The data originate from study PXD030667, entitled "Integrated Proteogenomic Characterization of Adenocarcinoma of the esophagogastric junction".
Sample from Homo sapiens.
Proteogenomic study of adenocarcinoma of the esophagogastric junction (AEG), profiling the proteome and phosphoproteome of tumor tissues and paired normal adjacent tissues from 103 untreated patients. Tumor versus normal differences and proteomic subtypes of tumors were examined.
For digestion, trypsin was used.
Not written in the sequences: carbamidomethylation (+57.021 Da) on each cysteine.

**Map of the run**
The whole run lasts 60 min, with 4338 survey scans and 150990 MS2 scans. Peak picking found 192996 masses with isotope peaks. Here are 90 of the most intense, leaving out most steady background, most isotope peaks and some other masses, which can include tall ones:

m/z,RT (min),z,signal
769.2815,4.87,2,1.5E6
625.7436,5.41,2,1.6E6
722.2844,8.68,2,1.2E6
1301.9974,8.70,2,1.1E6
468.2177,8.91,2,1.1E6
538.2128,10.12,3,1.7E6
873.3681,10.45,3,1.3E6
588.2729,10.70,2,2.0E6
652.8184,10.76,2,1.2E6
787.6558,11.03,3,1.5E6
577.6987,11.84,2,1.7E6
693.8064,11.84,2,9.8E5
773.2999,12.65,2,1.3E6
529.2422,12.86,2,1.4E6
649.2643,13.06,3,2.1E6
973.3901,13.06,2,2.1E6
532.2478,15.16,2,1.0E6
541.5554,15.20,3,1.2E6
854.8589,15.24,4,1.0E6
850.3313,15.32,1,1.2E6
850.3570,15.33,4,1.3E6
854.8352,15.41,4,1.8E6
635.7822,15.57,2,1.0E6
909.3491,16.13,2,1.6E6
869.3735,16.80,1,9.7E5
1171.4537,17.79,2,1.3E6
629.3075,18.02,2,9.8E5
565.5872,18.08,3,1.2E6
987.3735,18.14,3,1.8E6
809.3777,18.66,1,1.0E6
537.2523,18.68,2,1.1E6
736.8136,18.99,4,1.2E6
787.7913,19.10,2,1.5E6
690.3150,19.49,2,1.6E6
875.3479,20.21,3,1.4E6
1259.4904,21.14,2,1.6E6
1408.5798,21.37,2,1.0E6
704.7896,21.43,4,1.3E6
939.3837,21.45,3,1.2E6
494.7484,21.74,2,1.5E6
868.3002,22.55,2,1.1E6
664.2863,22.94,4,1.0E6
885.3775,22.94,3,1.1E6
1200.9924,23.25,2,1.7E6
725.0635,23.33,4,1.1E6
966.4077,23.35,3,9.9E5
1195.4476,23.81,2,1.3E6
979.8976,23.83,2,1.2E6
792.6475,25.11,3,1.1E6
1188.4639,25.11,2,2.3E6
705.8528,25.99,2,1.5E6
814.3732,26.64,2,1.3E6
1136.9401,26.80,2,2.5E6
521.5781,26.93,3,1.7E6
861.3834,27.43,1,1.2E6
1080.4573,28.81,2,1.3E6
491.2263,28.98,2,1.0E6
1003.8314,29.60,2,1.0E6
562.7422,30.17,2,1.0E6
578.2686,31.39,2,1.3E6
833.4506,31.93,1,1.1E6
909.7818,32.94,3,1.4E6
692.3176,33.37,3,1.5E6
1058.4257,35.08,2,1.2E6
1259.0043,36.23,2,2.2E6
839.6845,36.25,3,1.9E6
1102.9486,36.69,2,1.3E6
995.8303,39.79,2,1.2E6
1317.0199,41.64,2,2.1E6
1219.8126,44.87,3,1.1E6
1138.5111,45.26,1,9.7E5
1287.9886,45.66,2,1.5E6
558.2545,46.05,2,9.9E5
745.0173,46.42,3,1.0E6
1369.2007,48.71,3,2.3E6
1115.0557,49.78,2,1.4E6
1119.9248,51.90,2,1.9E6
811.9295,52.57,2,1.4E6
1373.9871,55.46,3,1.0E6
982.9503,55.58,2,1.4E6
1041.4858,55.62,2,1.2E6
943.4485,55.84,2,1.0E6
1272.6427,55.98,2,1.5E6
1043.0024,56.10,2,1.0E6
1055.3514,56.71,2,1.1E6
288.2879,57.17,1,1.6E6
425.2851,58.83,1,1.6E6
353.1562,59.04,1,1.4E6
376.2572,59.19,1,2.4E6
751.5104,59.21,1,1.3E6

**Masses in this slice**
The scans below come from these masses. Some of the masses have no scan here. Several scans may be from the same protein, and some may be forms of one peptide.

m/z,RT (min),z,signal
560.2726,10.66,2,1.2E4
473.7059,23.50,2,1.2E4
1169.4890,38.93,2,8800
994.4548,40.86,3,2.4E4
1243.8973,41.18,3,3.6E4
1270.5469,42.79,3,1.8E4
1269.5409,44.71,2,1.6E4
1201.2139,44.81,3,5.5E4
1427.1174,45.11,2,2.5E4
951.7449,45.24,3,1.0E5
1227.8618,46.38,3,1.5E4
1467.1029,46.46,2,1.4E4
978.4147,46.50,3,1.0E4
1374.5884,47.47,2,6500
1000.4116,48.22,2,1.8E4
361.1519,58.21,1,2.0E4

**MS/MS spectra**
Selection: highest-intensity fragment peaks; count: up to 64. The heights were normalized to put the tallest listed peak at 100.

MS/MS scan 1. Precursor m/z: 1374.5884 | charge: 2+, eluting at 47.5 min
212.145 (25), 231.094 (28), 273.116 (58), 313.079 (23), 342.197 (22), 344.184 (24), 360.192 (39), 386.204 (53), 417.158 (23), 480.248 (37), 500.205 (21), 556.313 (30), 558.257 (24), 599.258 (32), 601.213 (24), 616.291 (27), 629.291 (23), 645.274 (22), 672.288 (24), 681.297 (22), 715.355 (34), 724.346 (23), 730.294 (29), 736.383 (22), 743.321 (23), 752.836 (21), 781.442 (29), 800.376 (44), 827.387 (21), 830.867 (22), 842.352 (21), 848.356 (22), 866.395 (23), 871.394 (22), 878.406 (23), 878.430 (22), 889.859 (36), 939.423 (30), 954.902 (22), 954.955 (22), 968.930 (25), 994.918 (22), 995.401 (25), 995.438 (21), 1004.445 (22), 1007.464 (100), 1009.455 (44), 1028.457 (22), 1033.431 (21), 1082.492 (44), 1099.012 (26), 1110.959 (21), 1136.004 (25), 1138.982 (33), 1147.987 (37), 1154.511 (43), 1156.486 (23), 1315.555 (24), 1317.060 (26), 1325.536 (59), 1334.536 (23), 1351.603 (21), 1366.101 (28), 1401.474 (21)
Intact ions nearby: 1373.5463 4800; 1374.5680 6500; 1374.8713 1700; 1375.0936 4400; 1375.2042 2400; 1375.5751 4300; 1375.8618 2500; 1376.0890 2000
Leading candidate: YTLENKEEGSLS[+79.9663]DTEADAVSGQLPD - very low; alternatively YTLENKEEGS[+79.9663]LSDTEADAVSGQLPD - very low; alternatively YTLENKEEGSLSDT[+79.9663]EADAVSGQLPD - very low
The peaks do not settle the modification site.
Fragment ions under the best match:
  231.09 y2
  344.18 y3
  616.29 y6
  715.36 y7
  878.43 b7
  1007.46 b8
  1138.98 b21^2
  599.26 y6-17
  360.19 b3-18
  1366.10 p-17^2

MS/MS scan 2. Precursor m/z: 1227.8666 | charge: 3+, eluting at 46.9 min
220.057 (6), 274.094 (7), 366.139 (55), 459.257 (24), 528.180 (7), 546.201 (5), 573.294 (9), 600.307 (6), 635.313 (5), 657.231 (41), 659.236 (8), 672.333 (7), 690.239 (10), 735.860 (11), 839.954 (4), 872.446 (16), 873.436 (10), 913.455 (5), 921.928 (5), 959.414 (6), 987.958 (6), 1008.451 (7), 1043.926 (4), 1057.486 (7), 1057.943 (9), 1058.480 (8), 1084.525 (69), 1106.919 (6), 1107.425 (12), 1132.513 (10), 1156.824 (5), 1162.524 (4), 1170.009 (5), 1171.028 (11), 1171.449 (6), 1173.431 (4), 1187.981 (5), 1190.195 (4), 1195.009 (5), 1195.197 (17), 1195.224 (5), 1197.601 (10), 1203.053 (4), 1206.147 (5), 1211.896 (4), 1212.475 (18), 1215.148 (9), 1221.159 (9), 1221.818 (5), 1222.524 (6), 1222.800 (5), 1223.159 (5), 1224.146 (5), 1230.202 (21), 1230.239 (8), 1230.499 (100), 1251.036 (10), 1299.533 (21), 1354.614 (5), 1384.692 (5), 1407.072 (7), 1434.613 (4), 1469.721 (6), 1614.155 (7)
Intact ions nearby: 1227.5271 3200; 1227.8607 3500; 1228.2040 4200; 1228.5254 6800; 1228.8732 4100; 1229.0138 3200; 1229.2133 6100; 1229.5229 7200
Leading candidate: YT[+79.9663]LENKEEGS[+79.9663]LSDTEADAVSGQLPDPTTNPSAGK - very low; alternatively YTLENKEEGS[+79.9663]LS[+79.9663]DTEADAVSGQLPDPTTNPSAGK - very low; alternatively YT[+79.9663]LENKEEGSLS[+79.9663]DTEADAVSGQLPDPTTNPSAGK - very low; alternatively YTLENKEEGS[+79.9663]LSDT[+79.9663]EADAVSGQLPDPTTNPSAGK - very low
The peaks do not settle the modification site.
Fragment ions under the best match:
  459.26 y5
  573.29 y6
  872.45 y9
  1084.53 y11
  1197.60 y12
  1469.72 y15
  913.46 y19^2
  1106.92 b19^2
  1299.53 b23^2
  1057.94 b19-98^2
  1195.20 p-98^3
  1107.43 b19^2 iso1

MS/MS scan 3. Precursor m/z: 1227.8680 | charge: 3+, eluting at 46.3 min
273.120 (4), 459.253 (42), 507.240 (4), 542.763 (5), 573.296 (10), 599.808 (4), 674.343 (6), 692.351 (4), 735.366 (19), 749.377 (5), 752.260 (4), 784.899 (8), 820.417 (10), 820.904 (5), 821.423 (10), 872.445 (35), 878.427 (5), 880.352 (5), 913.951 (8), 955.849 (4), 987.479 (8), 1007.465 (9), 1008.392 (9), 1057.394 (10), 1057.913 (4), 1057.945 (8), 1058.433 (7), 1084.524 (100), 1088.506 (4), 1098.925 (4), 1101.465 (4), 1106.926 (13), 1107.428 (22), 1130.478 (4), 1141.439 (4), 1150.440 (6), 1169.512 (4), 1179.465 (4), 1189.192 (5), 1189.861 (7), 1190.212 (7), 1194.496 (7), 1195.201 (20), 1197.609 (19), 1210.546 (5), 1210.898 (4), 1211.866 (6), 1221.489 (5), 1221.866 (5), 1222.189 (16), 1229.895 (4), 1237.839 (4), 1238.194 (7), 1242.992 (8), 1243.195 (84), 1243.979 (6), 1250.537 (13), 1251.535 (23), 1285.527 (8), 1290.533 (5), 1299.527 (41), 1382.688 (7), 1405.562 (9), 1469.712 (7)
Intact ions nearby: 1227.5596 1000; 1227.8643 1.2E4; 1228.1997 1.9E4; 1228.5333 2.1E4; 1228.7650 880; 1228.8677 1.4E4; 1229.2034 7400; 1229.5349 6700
Leading candidate: YTLENKEEGS[+79.9663]LS[+79.9663]DTEADAVSGQLPDPTTNPSAGK - low; alternatively YTLENKEEGS[+79.9663]LSDT[+79.9663]EADAVSGQLPDPTTNPSAGK - very low; alternatively YTLENKEEGSLS[+79.9663]DT[+79.9663]EADAVSGQLPDPTTNPSAGK - very low
The peaks do not settle the modification site.
Fragment ions under the best match:
  459.25 y5
  573.30 y6
  674.34 y7
  872.45 y9
  987.48 y10
  1084.52 y11
  542.76 y11^2
  1197.61 y12
  1382.69 y14
  1469.71 y15
  735.37 y15^2
  784.90 y16^2
  820.42 y17^2
  1169.51 y23^2
  507.24 b4
  749.38 b6
  878.43 b7
  1007.47 b8
  1057.39 b18^2
  1106.93 b19^2
  1150.44 b20^2
  1242.99 b22^2
  1299.53 b23^2
  1405.56 b25^2
  955.85 b16-17^2
  1008.39 b18-98^2
  1057.95 b19-98^2
  1101.47 b20-98^2
  1141.44 b20-18^2
  1250.54 b23-98^2
  1290.53 b23-18^2
  1195.20 p-98^3
  1221.87 p-18^3
  1222.19 p-17^3
  273.12 int(SGQ)
  1107.43 b19^2 iso1

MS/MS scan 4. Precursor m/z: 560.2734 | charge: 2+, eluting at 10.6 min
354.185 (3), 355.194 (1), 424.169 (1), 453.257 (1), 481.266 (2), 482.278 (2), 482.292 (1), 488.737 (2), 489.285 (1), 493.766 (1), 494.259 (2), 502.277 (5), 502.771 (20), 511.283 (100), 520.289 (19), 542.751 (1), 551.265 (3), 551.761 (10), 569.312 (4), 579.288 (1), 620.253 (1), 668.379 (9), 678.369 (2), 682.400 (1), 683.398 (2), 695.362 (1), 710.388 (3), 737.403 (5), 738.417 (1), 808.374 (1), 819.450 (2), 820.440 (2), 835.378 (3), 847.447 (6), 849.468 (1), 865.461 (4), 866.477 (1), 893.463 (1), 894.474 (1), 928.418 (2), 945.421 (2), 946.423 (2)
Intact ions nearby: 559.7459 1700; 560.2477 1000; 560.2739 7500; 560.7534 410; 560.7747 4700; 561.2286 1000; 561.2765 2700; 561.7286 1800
Leading candidate: RQS[+79.9663]VSGLHR - very high
Fragment ions:
  482.28 y4
  569.31 y5
  668.38 y6
  835.38 y7
  808.37 b7
  945.42 b8
  737.40 y7-98
  865.46 y8-98
  354.19 b3-98
  453.26 b4-98
  620.25 b5-18
  710.39 b7-98
  847.45 b8-98
  424.17 a3
  511.28 p-98^2
  551.27 p-18^2
  551.76 p-17^2
  946.42 b8 iso1

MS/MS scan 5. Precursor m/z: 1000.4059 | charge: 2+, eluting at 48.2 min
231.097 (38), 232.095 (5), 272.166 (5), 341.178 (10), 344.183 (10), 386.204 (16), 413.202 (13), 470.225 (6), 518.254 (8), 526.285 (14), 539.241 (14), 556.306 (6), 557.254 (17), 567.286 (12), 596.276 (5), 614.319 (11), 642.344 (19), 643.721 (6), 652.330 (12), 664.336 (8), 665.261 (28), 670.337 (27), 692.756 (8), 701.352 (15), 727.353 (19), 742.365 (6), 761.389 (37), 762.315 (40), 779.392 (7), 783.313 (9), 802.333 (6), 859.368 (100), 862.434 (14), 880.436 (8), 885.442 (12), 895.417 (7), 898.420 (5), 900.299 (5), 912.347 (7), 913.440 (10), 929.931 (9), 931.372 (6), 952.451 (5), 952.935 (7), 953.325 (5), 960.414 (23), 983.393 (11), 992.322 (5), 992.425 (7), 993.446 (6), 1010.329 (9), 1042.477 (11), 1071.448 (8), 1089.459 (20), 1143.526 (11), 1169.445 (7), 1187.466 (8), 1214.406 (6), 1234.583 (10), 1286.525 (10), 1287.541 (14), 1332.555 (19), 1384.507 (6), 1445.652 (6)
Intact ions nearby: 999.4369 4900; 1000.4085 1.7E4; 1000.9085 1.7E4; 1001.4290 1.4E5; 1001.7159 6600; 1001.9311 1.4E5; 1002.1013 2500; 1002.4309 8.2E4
Leading candidate: EEGSLS[+79.9663]DTEADAVSGQLPD - low; alternatively EEGS[+79.9663]LSDTEADAVSGQLPD - very low; alternatively EEGSLSDT[+79.9663]EADAVSGQLPD - very low
The peaks do not settle the modification site.
Fragment ions under the best match:
  231.10 y2
  344.18 y3
  1214.41 b11
  1384.51 b13
  1010.33 b9-18
  1187.47 b12-98
  1286.53 b13-98

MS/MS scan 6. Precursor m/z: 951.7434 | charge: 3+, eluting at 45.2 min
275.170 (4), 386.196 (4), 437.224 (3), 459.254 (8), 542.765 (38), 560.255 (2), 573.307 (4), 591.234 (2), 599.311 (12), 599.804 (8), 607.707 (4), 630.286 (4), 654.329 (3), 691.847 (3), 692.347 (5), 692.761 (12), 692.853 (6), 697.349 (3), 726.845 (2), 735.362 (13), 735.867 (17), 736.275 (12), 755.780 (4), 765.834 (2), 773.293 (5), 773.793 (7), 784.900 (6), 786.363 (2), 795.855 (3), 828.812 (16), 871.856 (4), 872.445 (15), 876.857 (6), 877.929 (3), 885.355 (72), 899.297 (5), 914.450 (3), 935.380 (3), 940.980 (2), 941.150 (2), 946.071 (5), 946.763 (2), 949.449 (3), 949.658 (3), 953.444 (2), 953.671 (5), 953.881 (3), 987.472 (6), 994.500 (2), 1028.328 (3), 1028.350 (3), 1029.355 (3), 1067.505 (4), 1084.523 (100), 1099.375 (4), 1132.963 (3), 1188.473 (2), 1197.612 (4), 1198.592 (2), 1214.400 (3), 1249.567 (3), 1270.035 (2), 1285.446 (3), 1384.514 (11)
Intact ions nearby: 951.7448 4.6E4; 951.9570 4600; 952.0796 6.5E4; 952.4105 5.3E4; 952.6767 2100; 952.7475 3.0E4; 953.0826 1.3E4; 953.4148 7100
Leading candidate: EEGS[+79.9663]LSDTEADAVSGQLPDPTTNPSAGK - low; alternatively EEGSLS[+79.9663]DTEADAVSGQLPDPTTNPSAGK - low
The peaks do not settle the modification site.
Fragment ions under the best match:
  275.17 y3
  459.25 y5
  872.45 y9
  987.47 y10
  1084.52 y11
  542.77 y11^2
  1197.61 y12
  599.31 y12^2
  691.85 y14^2
  735.36 y15^2
  784.90 y16^2
  877.93 y18^2
  899.30 b8
  1028.35 b9
  1099.38 b10
  1214.40 b11
  1285.45 b12
  1384.51 b13
  1067.51 y11-17
  654.33 y13-18^2
  726.85 y15-17^2
  946.07 p-17^3
  692.35 y14^2 iso1
  692.85 y14^2 iso2
  735.87 y15^2 iso1
  1029.36 b9 iso1

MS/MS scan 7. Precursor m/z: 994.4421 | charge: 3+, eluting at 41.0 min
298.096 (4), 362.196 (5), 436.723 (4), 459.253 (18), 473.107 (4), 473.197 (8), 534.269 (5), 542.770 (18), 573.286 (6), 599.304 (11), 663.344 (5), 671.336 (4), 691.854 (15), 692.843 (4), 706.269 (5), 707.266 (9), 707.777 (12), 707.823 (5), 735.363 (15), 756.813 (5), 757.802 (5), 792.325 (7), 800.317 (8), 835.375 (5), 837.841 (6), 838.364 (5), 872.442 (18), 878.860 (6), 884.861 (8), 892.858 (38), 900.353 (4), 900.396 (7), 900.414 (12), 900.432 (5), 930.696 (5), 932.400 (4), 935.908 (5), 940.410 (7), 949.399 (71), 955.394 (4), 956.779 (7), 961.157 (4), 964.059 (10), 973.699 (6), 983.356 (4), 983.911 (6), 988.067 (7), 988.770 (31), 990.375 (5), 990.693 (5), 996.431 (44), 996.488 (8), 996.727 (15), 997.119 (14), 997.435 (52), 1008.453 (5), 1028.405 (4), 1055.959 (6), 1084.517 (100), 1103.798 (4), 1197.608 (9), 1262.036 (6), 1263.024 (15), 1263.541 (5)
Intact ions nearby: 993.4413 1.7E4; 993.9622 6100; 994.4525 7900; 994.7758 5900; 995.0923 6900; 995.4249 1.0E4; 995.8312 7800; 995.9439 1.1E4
Leading candidate: KEEGS[+79.9663]LSDTEADAVSGQLPDPTTNPSAGK - low; alternatively KEEGSLS[+79.9663]DTEADAVSGQLPDPTTNPSAGK - very low; alternatively KEEGSLSDT[+79.9663]EADAVSGQLPDPTTNPSAGK - very low
The peaks do not settle the modification site.
Fragment ions under the best match:
  362.20 y4
  459.25 y5
  573.29 y6
  872.44 y9
  436.72 y9^2
  1084.52 y11
  542.77 y11^2
  1197.61 y12
  599.30 y12^2
  663.34 y13^2
  691.85 y14^2
  735.36 y15^2
  707.27 b13^2
  756.81 b14^2
  800.32 b15^2
  892.86 b17^2
  949.40 b18^2
  1262.04 b24^2
  706.27 b6-18
  707.82 b14-98^2
  900.41 b18-98^2
  940.41 b18-18^2
  988.77 p-17^3

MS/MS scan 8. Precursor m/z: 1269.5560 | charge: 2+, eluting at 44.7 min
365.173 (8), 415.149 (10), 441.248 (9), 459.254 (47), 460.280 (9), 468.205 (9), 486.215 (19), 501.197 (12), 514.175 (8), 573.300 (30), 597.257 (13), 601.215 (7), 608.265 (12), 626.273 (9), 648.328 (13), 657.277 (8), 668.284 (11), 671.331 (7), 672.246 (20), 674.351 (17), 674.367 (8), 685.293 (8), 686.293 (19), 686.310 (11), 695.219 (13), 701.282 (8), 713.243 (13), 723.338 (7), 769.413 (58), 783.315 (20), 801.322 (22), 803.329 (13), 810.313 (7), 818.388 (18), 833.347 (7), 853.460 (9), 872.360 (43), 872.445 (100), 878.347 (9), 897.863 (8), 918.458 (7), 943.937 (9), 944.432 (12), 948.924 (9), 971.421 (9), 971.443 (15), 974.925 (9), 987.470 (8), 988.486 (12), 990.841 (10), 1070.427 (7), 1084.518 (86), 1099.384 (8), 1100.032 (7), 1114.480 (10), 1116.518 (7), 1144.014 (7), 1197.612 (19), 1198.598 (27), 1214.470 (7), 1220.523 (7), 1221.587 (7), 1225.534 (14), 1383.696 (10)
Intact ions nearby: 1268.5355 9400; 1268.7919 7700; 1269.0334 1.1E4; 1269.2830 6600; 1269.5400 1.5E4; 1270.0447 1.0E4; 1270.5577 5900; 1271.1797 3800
Leading candidate: S[+79.9663]LSDTEADAVSGQLPDPTTNPSAGK - low; alternatively SLS[+79.9663]DTEADAVSGQLPDPTTNPSAGK - very low; alternatively SLSDT[+79.9663]EADAVSGQLPDPTTNPSAGK - very low; alternatively SLSDTEADAVS[+79.9663]GQLPDPTTNPSAGK - very low
The peaks do not settle the modification site.
Fragment ions under the best match:
  459.25 y5
  573.30 y6
  674.35 y7
  872.45 y9
  987.47 y10
  1084.52 y11
  1197.61 y12
  713.24 b6
  441.25 y5-18
  486.22 b5-98
  695.22 b6-18
  686.29 b7-98
  801.32 b8-98
  872.36 b9-98
  971.42 b10-98
  626.27 int(PDPTTN)

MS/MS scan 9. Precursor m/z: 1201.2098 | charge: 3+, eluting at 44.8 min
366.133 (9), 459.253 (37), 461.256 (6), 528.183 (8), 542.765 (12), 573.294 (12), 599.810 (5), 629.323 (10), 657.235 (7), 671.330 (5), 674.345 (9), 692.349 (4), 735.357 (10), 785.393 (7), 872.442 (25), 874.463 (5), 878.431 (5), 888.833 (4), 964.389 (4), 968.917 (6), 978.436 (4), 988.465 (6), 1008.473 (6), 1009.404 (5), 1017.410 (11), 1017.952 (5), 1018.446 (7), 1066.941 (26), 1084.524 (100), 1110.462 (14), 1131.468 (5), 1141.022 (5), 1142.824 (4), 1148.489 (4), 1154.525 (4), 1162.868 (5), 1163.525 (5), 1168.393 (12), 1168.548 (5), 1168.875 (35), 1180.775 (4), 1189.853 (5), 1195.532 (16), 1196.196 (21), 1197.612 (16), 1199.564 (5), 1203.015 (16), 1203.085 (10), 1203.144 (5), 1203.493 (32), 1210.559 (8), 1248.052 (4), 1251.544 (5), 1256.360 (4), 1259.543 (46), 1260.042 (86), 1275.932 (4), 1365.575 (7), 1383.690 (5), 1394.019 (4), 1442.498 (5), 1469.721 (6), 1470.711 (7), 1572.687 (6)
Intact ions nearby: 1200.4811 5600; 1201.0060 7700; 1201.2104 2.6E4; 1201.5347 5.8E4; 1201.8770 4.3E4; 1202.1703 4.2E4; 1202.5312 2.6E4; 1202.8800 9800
Leading candidate: YTLENKEEGS[+79.9663]LSDTEADAVSGQLPDPTTNPSAGK - low; alternatively YTLENKEEGSLS[+79.9663]DTEADAVSGQLPDPTTNPSAGK - very low; alternatively YTLENKEEGSLSDT[+79.9663]EADAVSGQLPDPTTNPSAGK - very low
The peaks do not settle the modification site.
Fragment ions under the best match:
  459.25 y5
  573.29 y6
  674.35 y7
  872.44 y9
  1084.52 y11
  542.77 y11^2
  1197.61 y12
  1469.72 y15
  735.36 y15^2
  878.43 b7
  1017.41 b18^2
  1066.94 b19^2
  1110.46 b20^2
  1203.02 b22^2
  1259.54 b23^2
  1365.58 b25^2
  1017.95 b19-98^2
  1210.56 b23-98^2
  1168.55 p-98^3
  1195.53 p-17^3
  1018.45 b19-98^2 iso1
  1260.04 b23^2 iso1

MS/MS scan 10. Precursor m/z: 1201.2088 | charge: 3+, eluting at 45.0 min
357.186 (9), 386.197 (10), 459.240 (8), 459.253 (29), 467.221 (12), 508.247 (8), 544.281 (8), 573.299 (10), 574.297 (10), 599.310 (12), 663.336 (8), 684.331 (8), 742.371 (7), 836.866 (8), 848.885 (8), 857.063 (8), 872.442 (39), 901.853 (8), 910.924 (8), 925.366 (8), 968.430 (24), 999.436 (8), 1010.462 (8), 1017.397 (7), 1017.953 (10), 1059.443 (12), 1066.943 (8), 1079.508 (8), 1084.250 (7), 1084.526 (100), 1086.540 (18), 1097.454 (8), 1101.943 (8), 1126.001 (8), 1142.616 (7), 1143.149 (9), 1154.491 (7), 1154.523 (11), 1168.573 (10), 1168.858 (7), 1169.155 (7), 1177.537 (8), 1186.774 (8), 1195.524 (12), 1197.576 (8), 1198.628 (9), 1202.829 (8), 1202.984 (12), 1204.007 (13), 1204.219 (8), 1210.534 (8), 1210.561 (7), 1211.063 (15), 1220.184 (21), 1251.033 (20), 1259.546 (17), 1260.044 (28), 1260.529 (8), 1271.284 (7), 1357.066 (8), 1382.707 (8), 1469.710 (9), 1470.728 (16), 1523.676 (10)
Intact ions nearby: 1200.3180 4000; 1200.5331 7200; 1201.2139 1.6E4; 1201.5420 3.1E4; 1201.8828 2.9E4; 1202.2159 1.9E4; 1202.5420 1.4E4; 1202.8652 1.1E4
Leading candidate: YTLENKEEGS[+79.9663]LSDTEADAVSGQLPDPTTNPSAGK - very low; alternatively YTLENKEEGSLS[+79.9663]DTEADAVSGQLPDPTTNPSAGK - very low; alternatively YT[+79.9663]LENKEEGSLSDTEADAVSGQLPDPTTNPSAGK - very low; alternatively YTLENKEEGSLSDT[+79.9663]EADAVSGQLPDPTTNPSAGK - very low
The peaks do not settle the modification site.
Fragment ions under the best match:
  459.25 y5
  573.30 y6
  872.44 y9
  1084.53 y11
  599.31 y12^2
  663.34 y13^2
  1382.71 y14
  1469.71 y15
  1017.40 b18^2
  1066.94 b19^2
  1202.98 b22^2
  1259.55 b23^2
  1177.54 y24-17^2
  968.43 b18-98^2
  1017.95 b19-98^2
  1101.94 b20-17^2
  1210.56 b23-98^2
  1251.03 b23-17^2
  1357.07 b25-17^2
  1195.52 p-17^3
  1211.06 b23-98^2 iso1
  1260.04 b23^2 iso1

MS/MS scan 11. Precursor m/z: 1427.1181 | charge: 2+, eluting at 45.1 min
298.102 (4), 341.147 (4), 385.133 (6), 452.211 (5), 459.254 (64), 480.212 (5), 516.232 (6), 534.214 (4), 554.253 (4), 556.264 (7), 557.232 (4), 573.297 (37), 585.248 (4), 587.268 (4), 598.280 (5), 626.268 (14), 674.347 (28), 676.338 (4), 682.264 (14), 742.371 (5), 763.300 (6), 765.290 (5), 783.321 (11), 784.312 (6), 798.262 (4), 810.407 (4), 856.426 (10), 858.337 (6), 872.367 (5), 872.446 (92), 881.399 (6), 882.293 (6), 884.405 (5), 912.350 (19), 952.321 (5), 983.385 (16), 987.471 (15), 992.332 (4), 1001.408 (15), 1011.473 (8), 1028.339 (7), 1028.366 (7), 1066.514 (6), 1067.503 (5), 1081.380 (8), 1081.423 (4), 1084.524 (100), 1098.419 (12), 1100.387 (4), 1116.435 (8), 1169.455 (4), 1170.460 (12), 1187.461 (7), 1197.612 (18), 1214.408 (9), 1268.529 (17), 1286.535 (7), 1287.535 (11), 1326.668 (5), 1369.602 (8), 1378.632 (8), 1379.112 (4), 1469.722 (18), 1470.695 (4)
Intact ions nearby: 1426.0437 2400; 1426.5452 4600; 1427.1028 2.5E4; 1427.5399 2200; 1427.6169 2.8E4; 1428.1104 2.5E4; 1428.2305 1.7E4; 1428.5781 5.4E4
Leading candidate: EEGSLS[+79.9663]DTEADAVSGQLPDPTTNPSAGK - moderate; alternatively EEGSLSDT[+79.9663]EADAVSGQLPDPTTNPSAGK - very low; alternatively EEGS[+79.9663]LSDTEADAVSGQLPDPTTNPSAGK - very low
The peaks do not settle the modification site.
Fragment ions under the best match:
  459.25 y5
  573.30 y6
  674.35 y7
  872.45 y9
  987.47 y10
  1084.52 y11
  1197.61 y12
  1469.72 y15
  516.23 b5
  798.26 b7
  1028.34 b9
  1214.41 b11
  556.26 y6-17
  1066.51 y11-18
  1067.50 y11-17
  298.10 b3-18
  385.13 b4-18
  585.25 b6-98
  1001.41 b10-98
  1081.38 b10-18
  1116.44 b11-98
  1187.46 b12-98
  1286.54 b13-98
  598.28 int(PTTNPS)

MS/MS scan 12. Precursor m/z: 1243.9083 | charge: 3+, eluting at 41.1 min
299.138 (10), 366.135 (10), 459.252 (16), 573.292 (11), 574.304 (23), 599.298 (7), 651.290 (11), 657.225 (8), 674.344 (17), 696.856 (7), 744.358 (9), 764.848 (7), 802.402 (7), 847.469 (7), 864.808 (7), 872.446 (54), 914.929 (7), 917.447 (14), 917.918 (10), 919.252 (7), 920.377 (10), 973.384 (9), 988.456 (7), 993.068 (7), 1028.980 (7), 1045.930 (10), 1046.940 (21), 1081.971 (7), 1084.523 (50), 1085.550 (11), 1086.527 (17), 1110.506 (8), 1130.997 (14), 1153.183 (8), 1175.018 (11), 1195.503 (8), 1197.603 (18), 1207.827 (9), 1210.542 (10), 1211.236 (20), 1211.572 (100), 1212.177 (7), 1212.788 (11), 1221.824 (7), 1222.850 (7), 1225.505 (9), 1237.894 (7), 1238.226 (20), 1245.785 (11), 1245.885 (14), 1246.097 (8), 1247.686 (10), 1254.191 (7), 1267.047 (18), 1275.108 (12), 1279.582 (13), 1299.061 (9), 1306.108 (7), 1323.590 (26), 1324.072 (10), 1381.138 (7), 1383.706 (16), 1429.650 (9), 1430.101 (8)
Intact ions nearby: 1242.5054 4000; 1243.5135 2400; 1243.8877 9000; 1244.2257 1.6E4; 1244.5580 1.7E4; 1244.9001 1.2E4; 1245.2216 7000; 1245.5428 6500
Leading candidate: KY[+79.9663]TLENKEEGSLSDTEADAVSGQLPDPTTNPSAGK - low; alternatively KYTLENKEEGSLS[+79.9663]DTEADAVSGQLPDPTTNPSAGK - very low
The peaks do not settle the modification site.
Fragment ions under the best match:
  459.25 y5
  573.29 y6
  674.34 y7
  872.45 y9
  1084.52 y11
  1197.60 y12
  599.30 y12^2
  1045.93 b18^2
  1131.00 b20^2
  1267.05 b23^2
  1323.59 b24^2
  1429.65 b26^2
  1211.24 p-98^3
  1237.89 p-18^3
  1238.23 p-17^3

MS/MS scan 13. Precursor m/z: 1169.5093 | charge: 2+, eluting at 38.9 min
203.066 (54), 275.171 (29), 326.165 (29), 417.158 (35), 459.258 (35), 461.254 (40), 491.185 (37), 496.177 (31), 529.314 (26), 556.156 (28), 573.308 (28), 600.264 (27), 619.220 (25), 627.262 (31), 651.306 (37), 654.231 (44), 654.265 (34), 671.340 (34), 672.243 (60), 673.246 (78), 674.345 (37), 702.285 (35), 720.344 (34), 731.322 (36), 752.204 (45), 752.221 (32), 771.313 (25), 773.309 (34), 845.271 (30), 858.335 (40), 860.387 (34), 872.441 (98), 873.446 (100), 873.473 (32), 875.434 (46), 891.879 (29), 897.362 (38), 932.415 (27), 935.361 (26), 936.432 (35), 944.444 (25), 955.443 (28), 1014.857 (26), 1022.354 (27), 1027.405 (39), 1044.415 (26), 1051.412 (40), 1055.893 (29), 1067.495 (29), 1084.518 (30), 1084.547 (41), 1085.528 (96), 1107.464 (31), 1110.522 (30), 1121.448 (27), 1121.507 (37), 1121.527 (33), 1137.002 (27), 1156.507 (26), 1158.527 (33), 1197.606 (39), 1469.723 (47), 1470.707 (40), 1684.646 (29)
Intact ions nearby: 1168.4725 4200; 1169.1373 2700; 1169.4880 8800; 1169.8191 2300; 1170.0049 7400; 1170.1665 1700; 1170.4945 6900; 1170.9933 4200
Leading candidate: SDT[+79.9663]EADAVSGQLPDPTTNPSAGK - low; alternatively S[+79.9663]DTEADAVSGQLPDPTTNPSAGK - low
The peaks do not settle the modification site.
Fragment ions under the best match:
  275.17 y3
  459.26 y5
  674.35 y7
  872.44 y9
  1084.52 y11
  1197.61 y12
  1469.72 y15
  203.07 b2
  1067.50 y11-17
  672.24 b7-98
  752.22 b7-18
  771.31 b8-98
  858.34 b9-98
  1156.51 b12-98
  873.45 y9 iso1

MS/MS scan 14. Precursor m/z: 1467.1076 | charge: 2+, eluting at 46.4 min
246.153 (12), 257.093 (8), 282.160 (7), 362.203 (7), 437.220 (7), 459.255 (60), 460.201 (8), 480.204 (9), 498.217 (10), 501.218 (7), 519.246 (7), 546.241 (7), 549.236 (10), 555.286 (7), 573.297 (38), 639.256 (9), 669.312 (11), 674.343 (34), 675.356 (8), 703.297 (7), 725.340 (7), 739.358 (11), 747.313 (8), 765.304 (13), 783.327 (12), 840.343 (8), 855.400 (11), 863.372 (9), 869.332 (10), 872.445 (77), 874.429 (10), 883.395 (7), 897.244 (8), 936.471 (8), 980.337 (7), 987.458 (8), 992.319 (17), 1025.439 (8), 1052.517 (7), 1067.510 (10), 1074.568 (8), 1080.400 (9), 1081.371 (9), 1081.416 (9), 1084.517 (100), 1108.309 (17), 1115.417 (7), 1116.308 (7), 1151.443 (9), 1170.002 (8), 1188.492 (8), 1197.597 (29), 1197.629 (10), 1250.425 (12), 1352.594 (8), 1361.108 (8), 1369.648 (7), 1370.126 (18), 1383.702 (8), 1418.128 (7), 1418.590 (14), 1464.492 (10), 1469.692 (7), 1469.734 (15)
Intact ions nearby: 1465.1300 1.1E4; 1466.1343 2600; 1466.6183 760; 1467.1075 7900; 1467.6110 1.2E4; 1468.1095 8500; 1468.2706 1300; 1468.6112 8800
Leading candidate: EEGS[+79.9663]LS[+79.9663]DTEADAVSGQLPDPTTNPSAGK - low; alternatively EEGS[+79.9663]LSDT[+79.9663]EADAVSGQLPDPTTNPSAGK - very low; alternatively EEGSLS[+79.9663]DT[+79.9663]EADAVSGQLPDPTTNPSAGK - very low
The peaks do not settle the modification site.
Fragment ions under the best match:
  362.20 y4
  459.26 y5
  573.30 y6
  674.34 y7
  872.45 y9
  987.46 y10
  1084.52 y11
  1197.60 y12
  1469.73 y15
  1108.31 b9
  1464.49 b13
  555.29 y6-18
  1067.51 y11-17
  498.22 b5-98
  1081.37 b10-98
  1418.13 p-98^2

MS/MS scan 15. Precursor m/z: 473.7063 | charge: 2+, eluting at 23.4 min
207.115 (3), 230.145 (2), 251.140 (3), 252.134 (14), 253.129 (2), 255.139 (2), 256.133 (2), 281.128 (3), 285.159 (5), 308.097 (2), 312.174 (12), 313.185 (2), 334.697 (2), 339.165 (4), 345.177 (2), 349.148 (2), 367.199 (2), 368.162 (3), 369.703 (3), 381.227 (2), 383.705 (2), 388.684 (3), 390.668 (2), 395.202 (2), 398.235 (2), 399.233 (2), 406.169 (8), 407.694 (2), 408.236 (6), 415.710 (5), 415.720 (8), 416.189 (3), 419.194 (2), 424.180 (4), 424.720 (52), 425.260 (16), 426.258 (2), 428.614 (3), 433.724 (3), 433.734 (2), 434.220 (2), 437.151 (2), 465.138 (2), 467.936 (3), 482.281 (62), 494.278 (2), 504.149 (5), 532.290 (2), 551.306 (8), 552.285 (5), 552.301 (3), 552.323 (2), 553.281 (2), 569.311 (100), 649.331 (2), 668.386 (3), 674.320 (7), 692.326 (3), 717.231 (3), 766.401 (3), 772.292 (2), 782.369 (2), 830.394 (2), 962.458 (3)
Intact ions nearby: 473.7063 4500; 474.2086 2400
Relative to scan 4, the neutral mass is about 173.13 Da lighter. Recurring here: that scan's y4, y5 and y6. Moved by the same mass: that scan's b8 to 772.29 (b7 here).
Leading candidate: [-17.0265]-QS[+79.9663]VSGLHR - very high
Fragment ions:
  312.17 y2
  425.26 y3
  482.28 y4
  569.31 y5
  285.16 y5^2
  668.39 y6
  334.70 y6^2
  465.14 b4
  772.29 b7
  408.24 y3-17
  551.31 y5-18
  552.29 y5-17
  424.18 b5-98
  504.15 b5-18
  674.32 b7-98
  424.72 p-98^2
  395.20 int(SGLH)

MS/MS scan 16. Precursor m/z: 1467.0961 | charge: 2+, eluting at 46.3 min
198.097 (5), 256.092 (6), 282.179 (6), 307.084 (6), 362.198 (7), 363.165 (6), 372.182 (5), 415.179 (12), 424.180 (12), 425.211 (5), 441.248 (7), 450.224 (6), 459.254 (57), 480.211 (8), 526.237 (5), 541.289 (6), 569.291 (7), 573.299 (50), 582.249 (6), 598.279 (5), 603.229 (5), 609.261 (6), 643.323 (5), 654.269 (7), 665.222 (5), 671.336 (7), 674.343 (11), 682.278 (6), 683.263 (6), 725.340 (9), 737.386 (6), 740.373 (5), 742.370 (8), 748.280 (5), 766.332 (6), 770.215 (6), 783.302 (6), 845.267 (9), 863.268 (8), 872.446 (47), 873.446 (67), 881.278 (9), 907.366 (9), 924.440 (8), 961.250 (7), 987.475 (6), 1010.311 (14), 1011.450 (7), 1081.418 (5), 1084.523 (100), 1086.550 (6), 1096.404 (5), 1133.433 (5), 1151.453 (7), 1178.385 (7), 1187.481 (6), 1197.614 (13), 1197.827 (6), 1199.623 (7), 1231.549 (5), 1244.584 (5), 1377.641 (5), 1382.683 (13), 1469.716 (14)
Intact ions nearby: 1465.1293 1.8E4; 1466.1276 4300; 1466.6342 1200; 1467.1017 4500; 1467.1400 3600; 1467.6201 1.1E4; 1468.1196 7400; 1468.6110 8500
Leading candidate: EEGS[+79.9663]LS[+79.9663]DTEADAVSGQLPDPTTNPSAGK - moderate; alternatively EEGS[+79.9663]LSDT[+79.9663]EADAVSGQLPDPTTNPSAGK - very low; alternatively EEGSLS[+79.9663]DT[+79.9663]EADAVSGQLPDPTTNPSAGK - very low
The peaks do not settle the modification site.
Fragment ions under the best match:
  362.20 y4
  459.25 y5
  573.30 y6
  674.34 y7
  872.45 y9
  987.48 y10
  1084.52 y11
  1197.61 y12
  1382.68 y14
  1469.72 y15
  441.25 y5-18
  665.22 b6-98
  881.28 b8-98
  961.25 b8-18
  415.18 int(DPTT)
  598.28 int(PTTNPS)

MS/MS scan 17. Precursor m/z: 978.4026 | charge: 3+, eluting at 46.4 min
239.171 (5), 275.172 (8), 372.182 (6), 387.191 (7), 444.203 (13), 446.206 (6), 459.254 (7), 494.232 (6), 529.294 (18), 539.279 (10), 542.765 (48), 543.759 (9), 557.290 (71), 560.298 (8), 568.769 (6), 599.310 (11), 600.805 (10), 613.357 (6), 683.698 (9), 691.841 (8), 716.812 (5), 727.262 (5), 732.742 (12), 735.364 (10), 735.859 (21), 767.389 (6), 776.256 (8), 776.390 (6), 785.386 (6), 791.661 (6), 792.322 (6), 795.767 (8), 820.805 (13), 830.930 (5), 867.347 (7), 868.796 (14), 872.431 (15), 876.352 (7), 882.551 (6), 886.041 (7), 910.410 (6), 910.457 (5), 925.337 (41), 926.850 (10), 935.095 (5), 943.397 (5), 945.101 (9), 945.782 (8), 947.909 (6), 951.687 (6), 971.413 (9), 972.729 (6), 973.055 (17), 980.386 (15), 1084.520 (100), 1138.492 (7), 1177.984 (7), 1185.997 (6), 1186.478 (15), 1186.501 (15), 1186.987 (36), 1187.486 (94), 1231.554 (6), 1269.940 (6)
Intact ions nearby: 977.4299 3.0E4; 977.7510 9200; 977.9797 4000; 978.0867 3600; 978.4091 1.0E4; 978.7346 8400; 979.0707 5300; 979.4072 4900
Leading candidate: EEGS[+79.9663]LS[+79.9663]DTEADAVSGQLPDPTTNPSAGK - low; alternatively EEGS[+79.9663]LSDT[+79.9663]EADAVSGQLPDPTTNPSAGK - very low; alternatively EEGSLS[+79.9663]DT[+79.9663]EADAVSGQLPDPTTNPSAGK - very low; alternatively EEGS[+79.9663]LSDTEADAVS[+79.9663]GQLPDPTTNPSAGK - very low
The peaks do not settle the modification site.
Fragment ions under the best match:
  275.17 y3
  459.25 y5
  872.43 y9
  494.23 y10^2
  1084.52 y11
  542.77 y11^2
  599.31 y12^2
  691.84 y14^2
  735.36 y15^2
  776.39 y16-17^2
  972.73 p-17^3

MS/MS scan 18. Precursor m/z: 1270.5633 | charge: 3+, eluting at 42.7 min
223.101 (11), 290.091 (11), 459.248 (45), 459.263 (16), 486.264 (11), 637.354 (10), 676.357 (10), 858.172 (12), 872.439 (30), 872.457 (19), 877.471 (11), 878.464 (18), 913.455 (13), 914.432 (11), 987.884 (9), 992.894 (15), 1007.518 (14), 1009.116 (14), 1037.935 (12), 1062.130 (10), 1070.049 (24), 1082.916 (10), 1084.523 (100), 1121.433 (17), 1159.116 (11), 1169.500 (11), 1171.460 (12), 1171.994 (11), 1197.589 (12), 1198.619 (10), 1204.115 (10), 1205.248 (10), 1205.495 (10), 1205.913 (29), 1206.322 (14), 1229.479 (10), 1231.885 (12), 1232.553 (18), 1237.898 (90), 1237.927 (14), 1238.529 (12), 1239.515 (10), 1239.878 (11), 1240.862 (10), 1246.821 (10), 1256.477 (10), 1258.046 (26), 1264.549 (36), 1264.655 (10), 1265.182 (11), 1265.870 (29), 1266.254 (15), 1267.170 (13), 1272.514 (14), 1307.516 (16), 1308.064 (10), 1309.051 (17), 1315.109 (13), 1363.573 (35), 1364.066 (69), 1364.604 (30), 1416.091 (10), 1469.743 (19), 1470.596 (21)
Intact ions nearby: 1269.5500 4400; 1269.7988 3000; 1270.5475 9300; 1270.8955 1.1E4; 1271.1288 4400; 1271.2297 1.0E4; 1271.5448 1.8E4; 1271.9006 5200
Leading candidate: KYTLENKEEGS[+79.9663]LS[+79.9663]DTEADAVSGQLPDPTTNPSAGK - very low; alternatively KYTLENKEEGS[+79.9663]LSDT[+79.9663]EADAVSGQLPDPTTNPSAGK - very low; alternatively KYTLENKEEGSLS[+79.9663]DT[+79.9663]EADAVSGQLPDPTTNPSAGK - very low; alternatively KYT[+79.9663]LENKEEGSLS[+79.9663]DTEADAVSGQLPDPTTNPSAGK - very low
The peaks do not settle the modification site.
Fragment ions under the best match:
  459.26 y5
  872.44 y9
  1084.52 y11
  1197.59 y12
  1469.74 y15
  913.46 y19^2
  1169.50 y23^2
  877.47 b7
  992.89 b16^2
  1121.43 b19^2
  1363.57 b24^2
  1205.50 b21-18^2
  1258.05 b23-98^2
  1237.90 p-98^3
  1264.55 p-18^3
  1364.07 b24^2 iso1

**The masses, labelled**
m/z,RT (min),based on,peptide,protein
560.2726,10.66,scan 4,RQS[+79.9663]VSGLHR,LRRC47
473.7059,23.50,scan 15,[-17.0265]-QS[+79.9663]VSGLHR,LRRC47
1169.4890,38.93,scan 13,SDT[+79.9663]EADAVSGQLPDPTTNPSAGK (site uncertain),LRRC47
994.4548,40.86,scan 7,KEEGS[+79.9663]LSDTEADAVSGQLPDPTTNPSAGK (site uncertain),LRRC47
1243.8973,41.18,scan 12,KY[+79.9663]TLENKEEGSLSDTEADAVSGQLPDPTTNPSAGK (only a guess),"LRRC47, if the peptide is right"
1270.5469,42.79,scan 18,KYTLENKEEGS[+79.9663]LS[+79.9663]DTEADAVSGQLPDPTTNPSAGK (only a guess),"LRRC47, if the peptide is right"
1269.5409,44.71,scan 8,S[+79.9663]LSDTEADAVSGQLPDPTTNPSAGK (site uncertain),LRRC47
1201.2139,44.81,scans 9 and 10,YTLENKEEGS[+79.9663]LSDTEADAVSGQLPDPTTNPSAGK (site uncertain),LRRC47
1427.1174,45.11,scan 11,EEGSLS[+79.9663]DTEADAVSGQLPDPTTNPSAGK (site uncertain),LRRC47
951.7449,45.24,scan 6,EEGS[+79.9663]LSDTEADAVSGQLPDPTTNPSAGK (site uncertain),LRRC47
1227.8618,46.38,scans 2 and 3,YTLENKEEGS[+79.9663]LS[+79.9663]DTEADAVSGQLPDPTTNPSAGK (site uncertain),LRRC47
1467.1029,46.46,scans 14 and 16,EEGS[+79.9663]LS[+79.9663]DTEADAVSGQLPDPTTNPSAGK (site uncertain),LRRC47
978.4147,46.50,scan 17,EEGS[+79.9663]LS[+79.9663]DTEADAVSGQLPDPTTNPSAGK (site uncertain),LRRC47
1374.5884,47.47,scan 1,YTLENKEEGSLS[+79.9663]DTEADAVSGQLPD (only a guess),"LRRC47, if the peptide is right"
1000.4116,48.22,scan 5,EEGSLS[+79.9663]DTEADAVSGQLPD (only a guess),"LRRC47, if the peptide is right"
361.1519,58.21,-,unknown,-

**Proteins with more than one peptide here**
- Scans 3, 4, 6, 7, 8, 9, 10, 11, 13, 14, 15, 16 and 17: 7 peptides of Leucine-rich repeat-containing protein 47 (LRRC47, Q8N1G4). These scans cover residues 429-437 and 509-542 of its 583 residues. Scans 1, 2, 5, 12 and 18 may belong here too.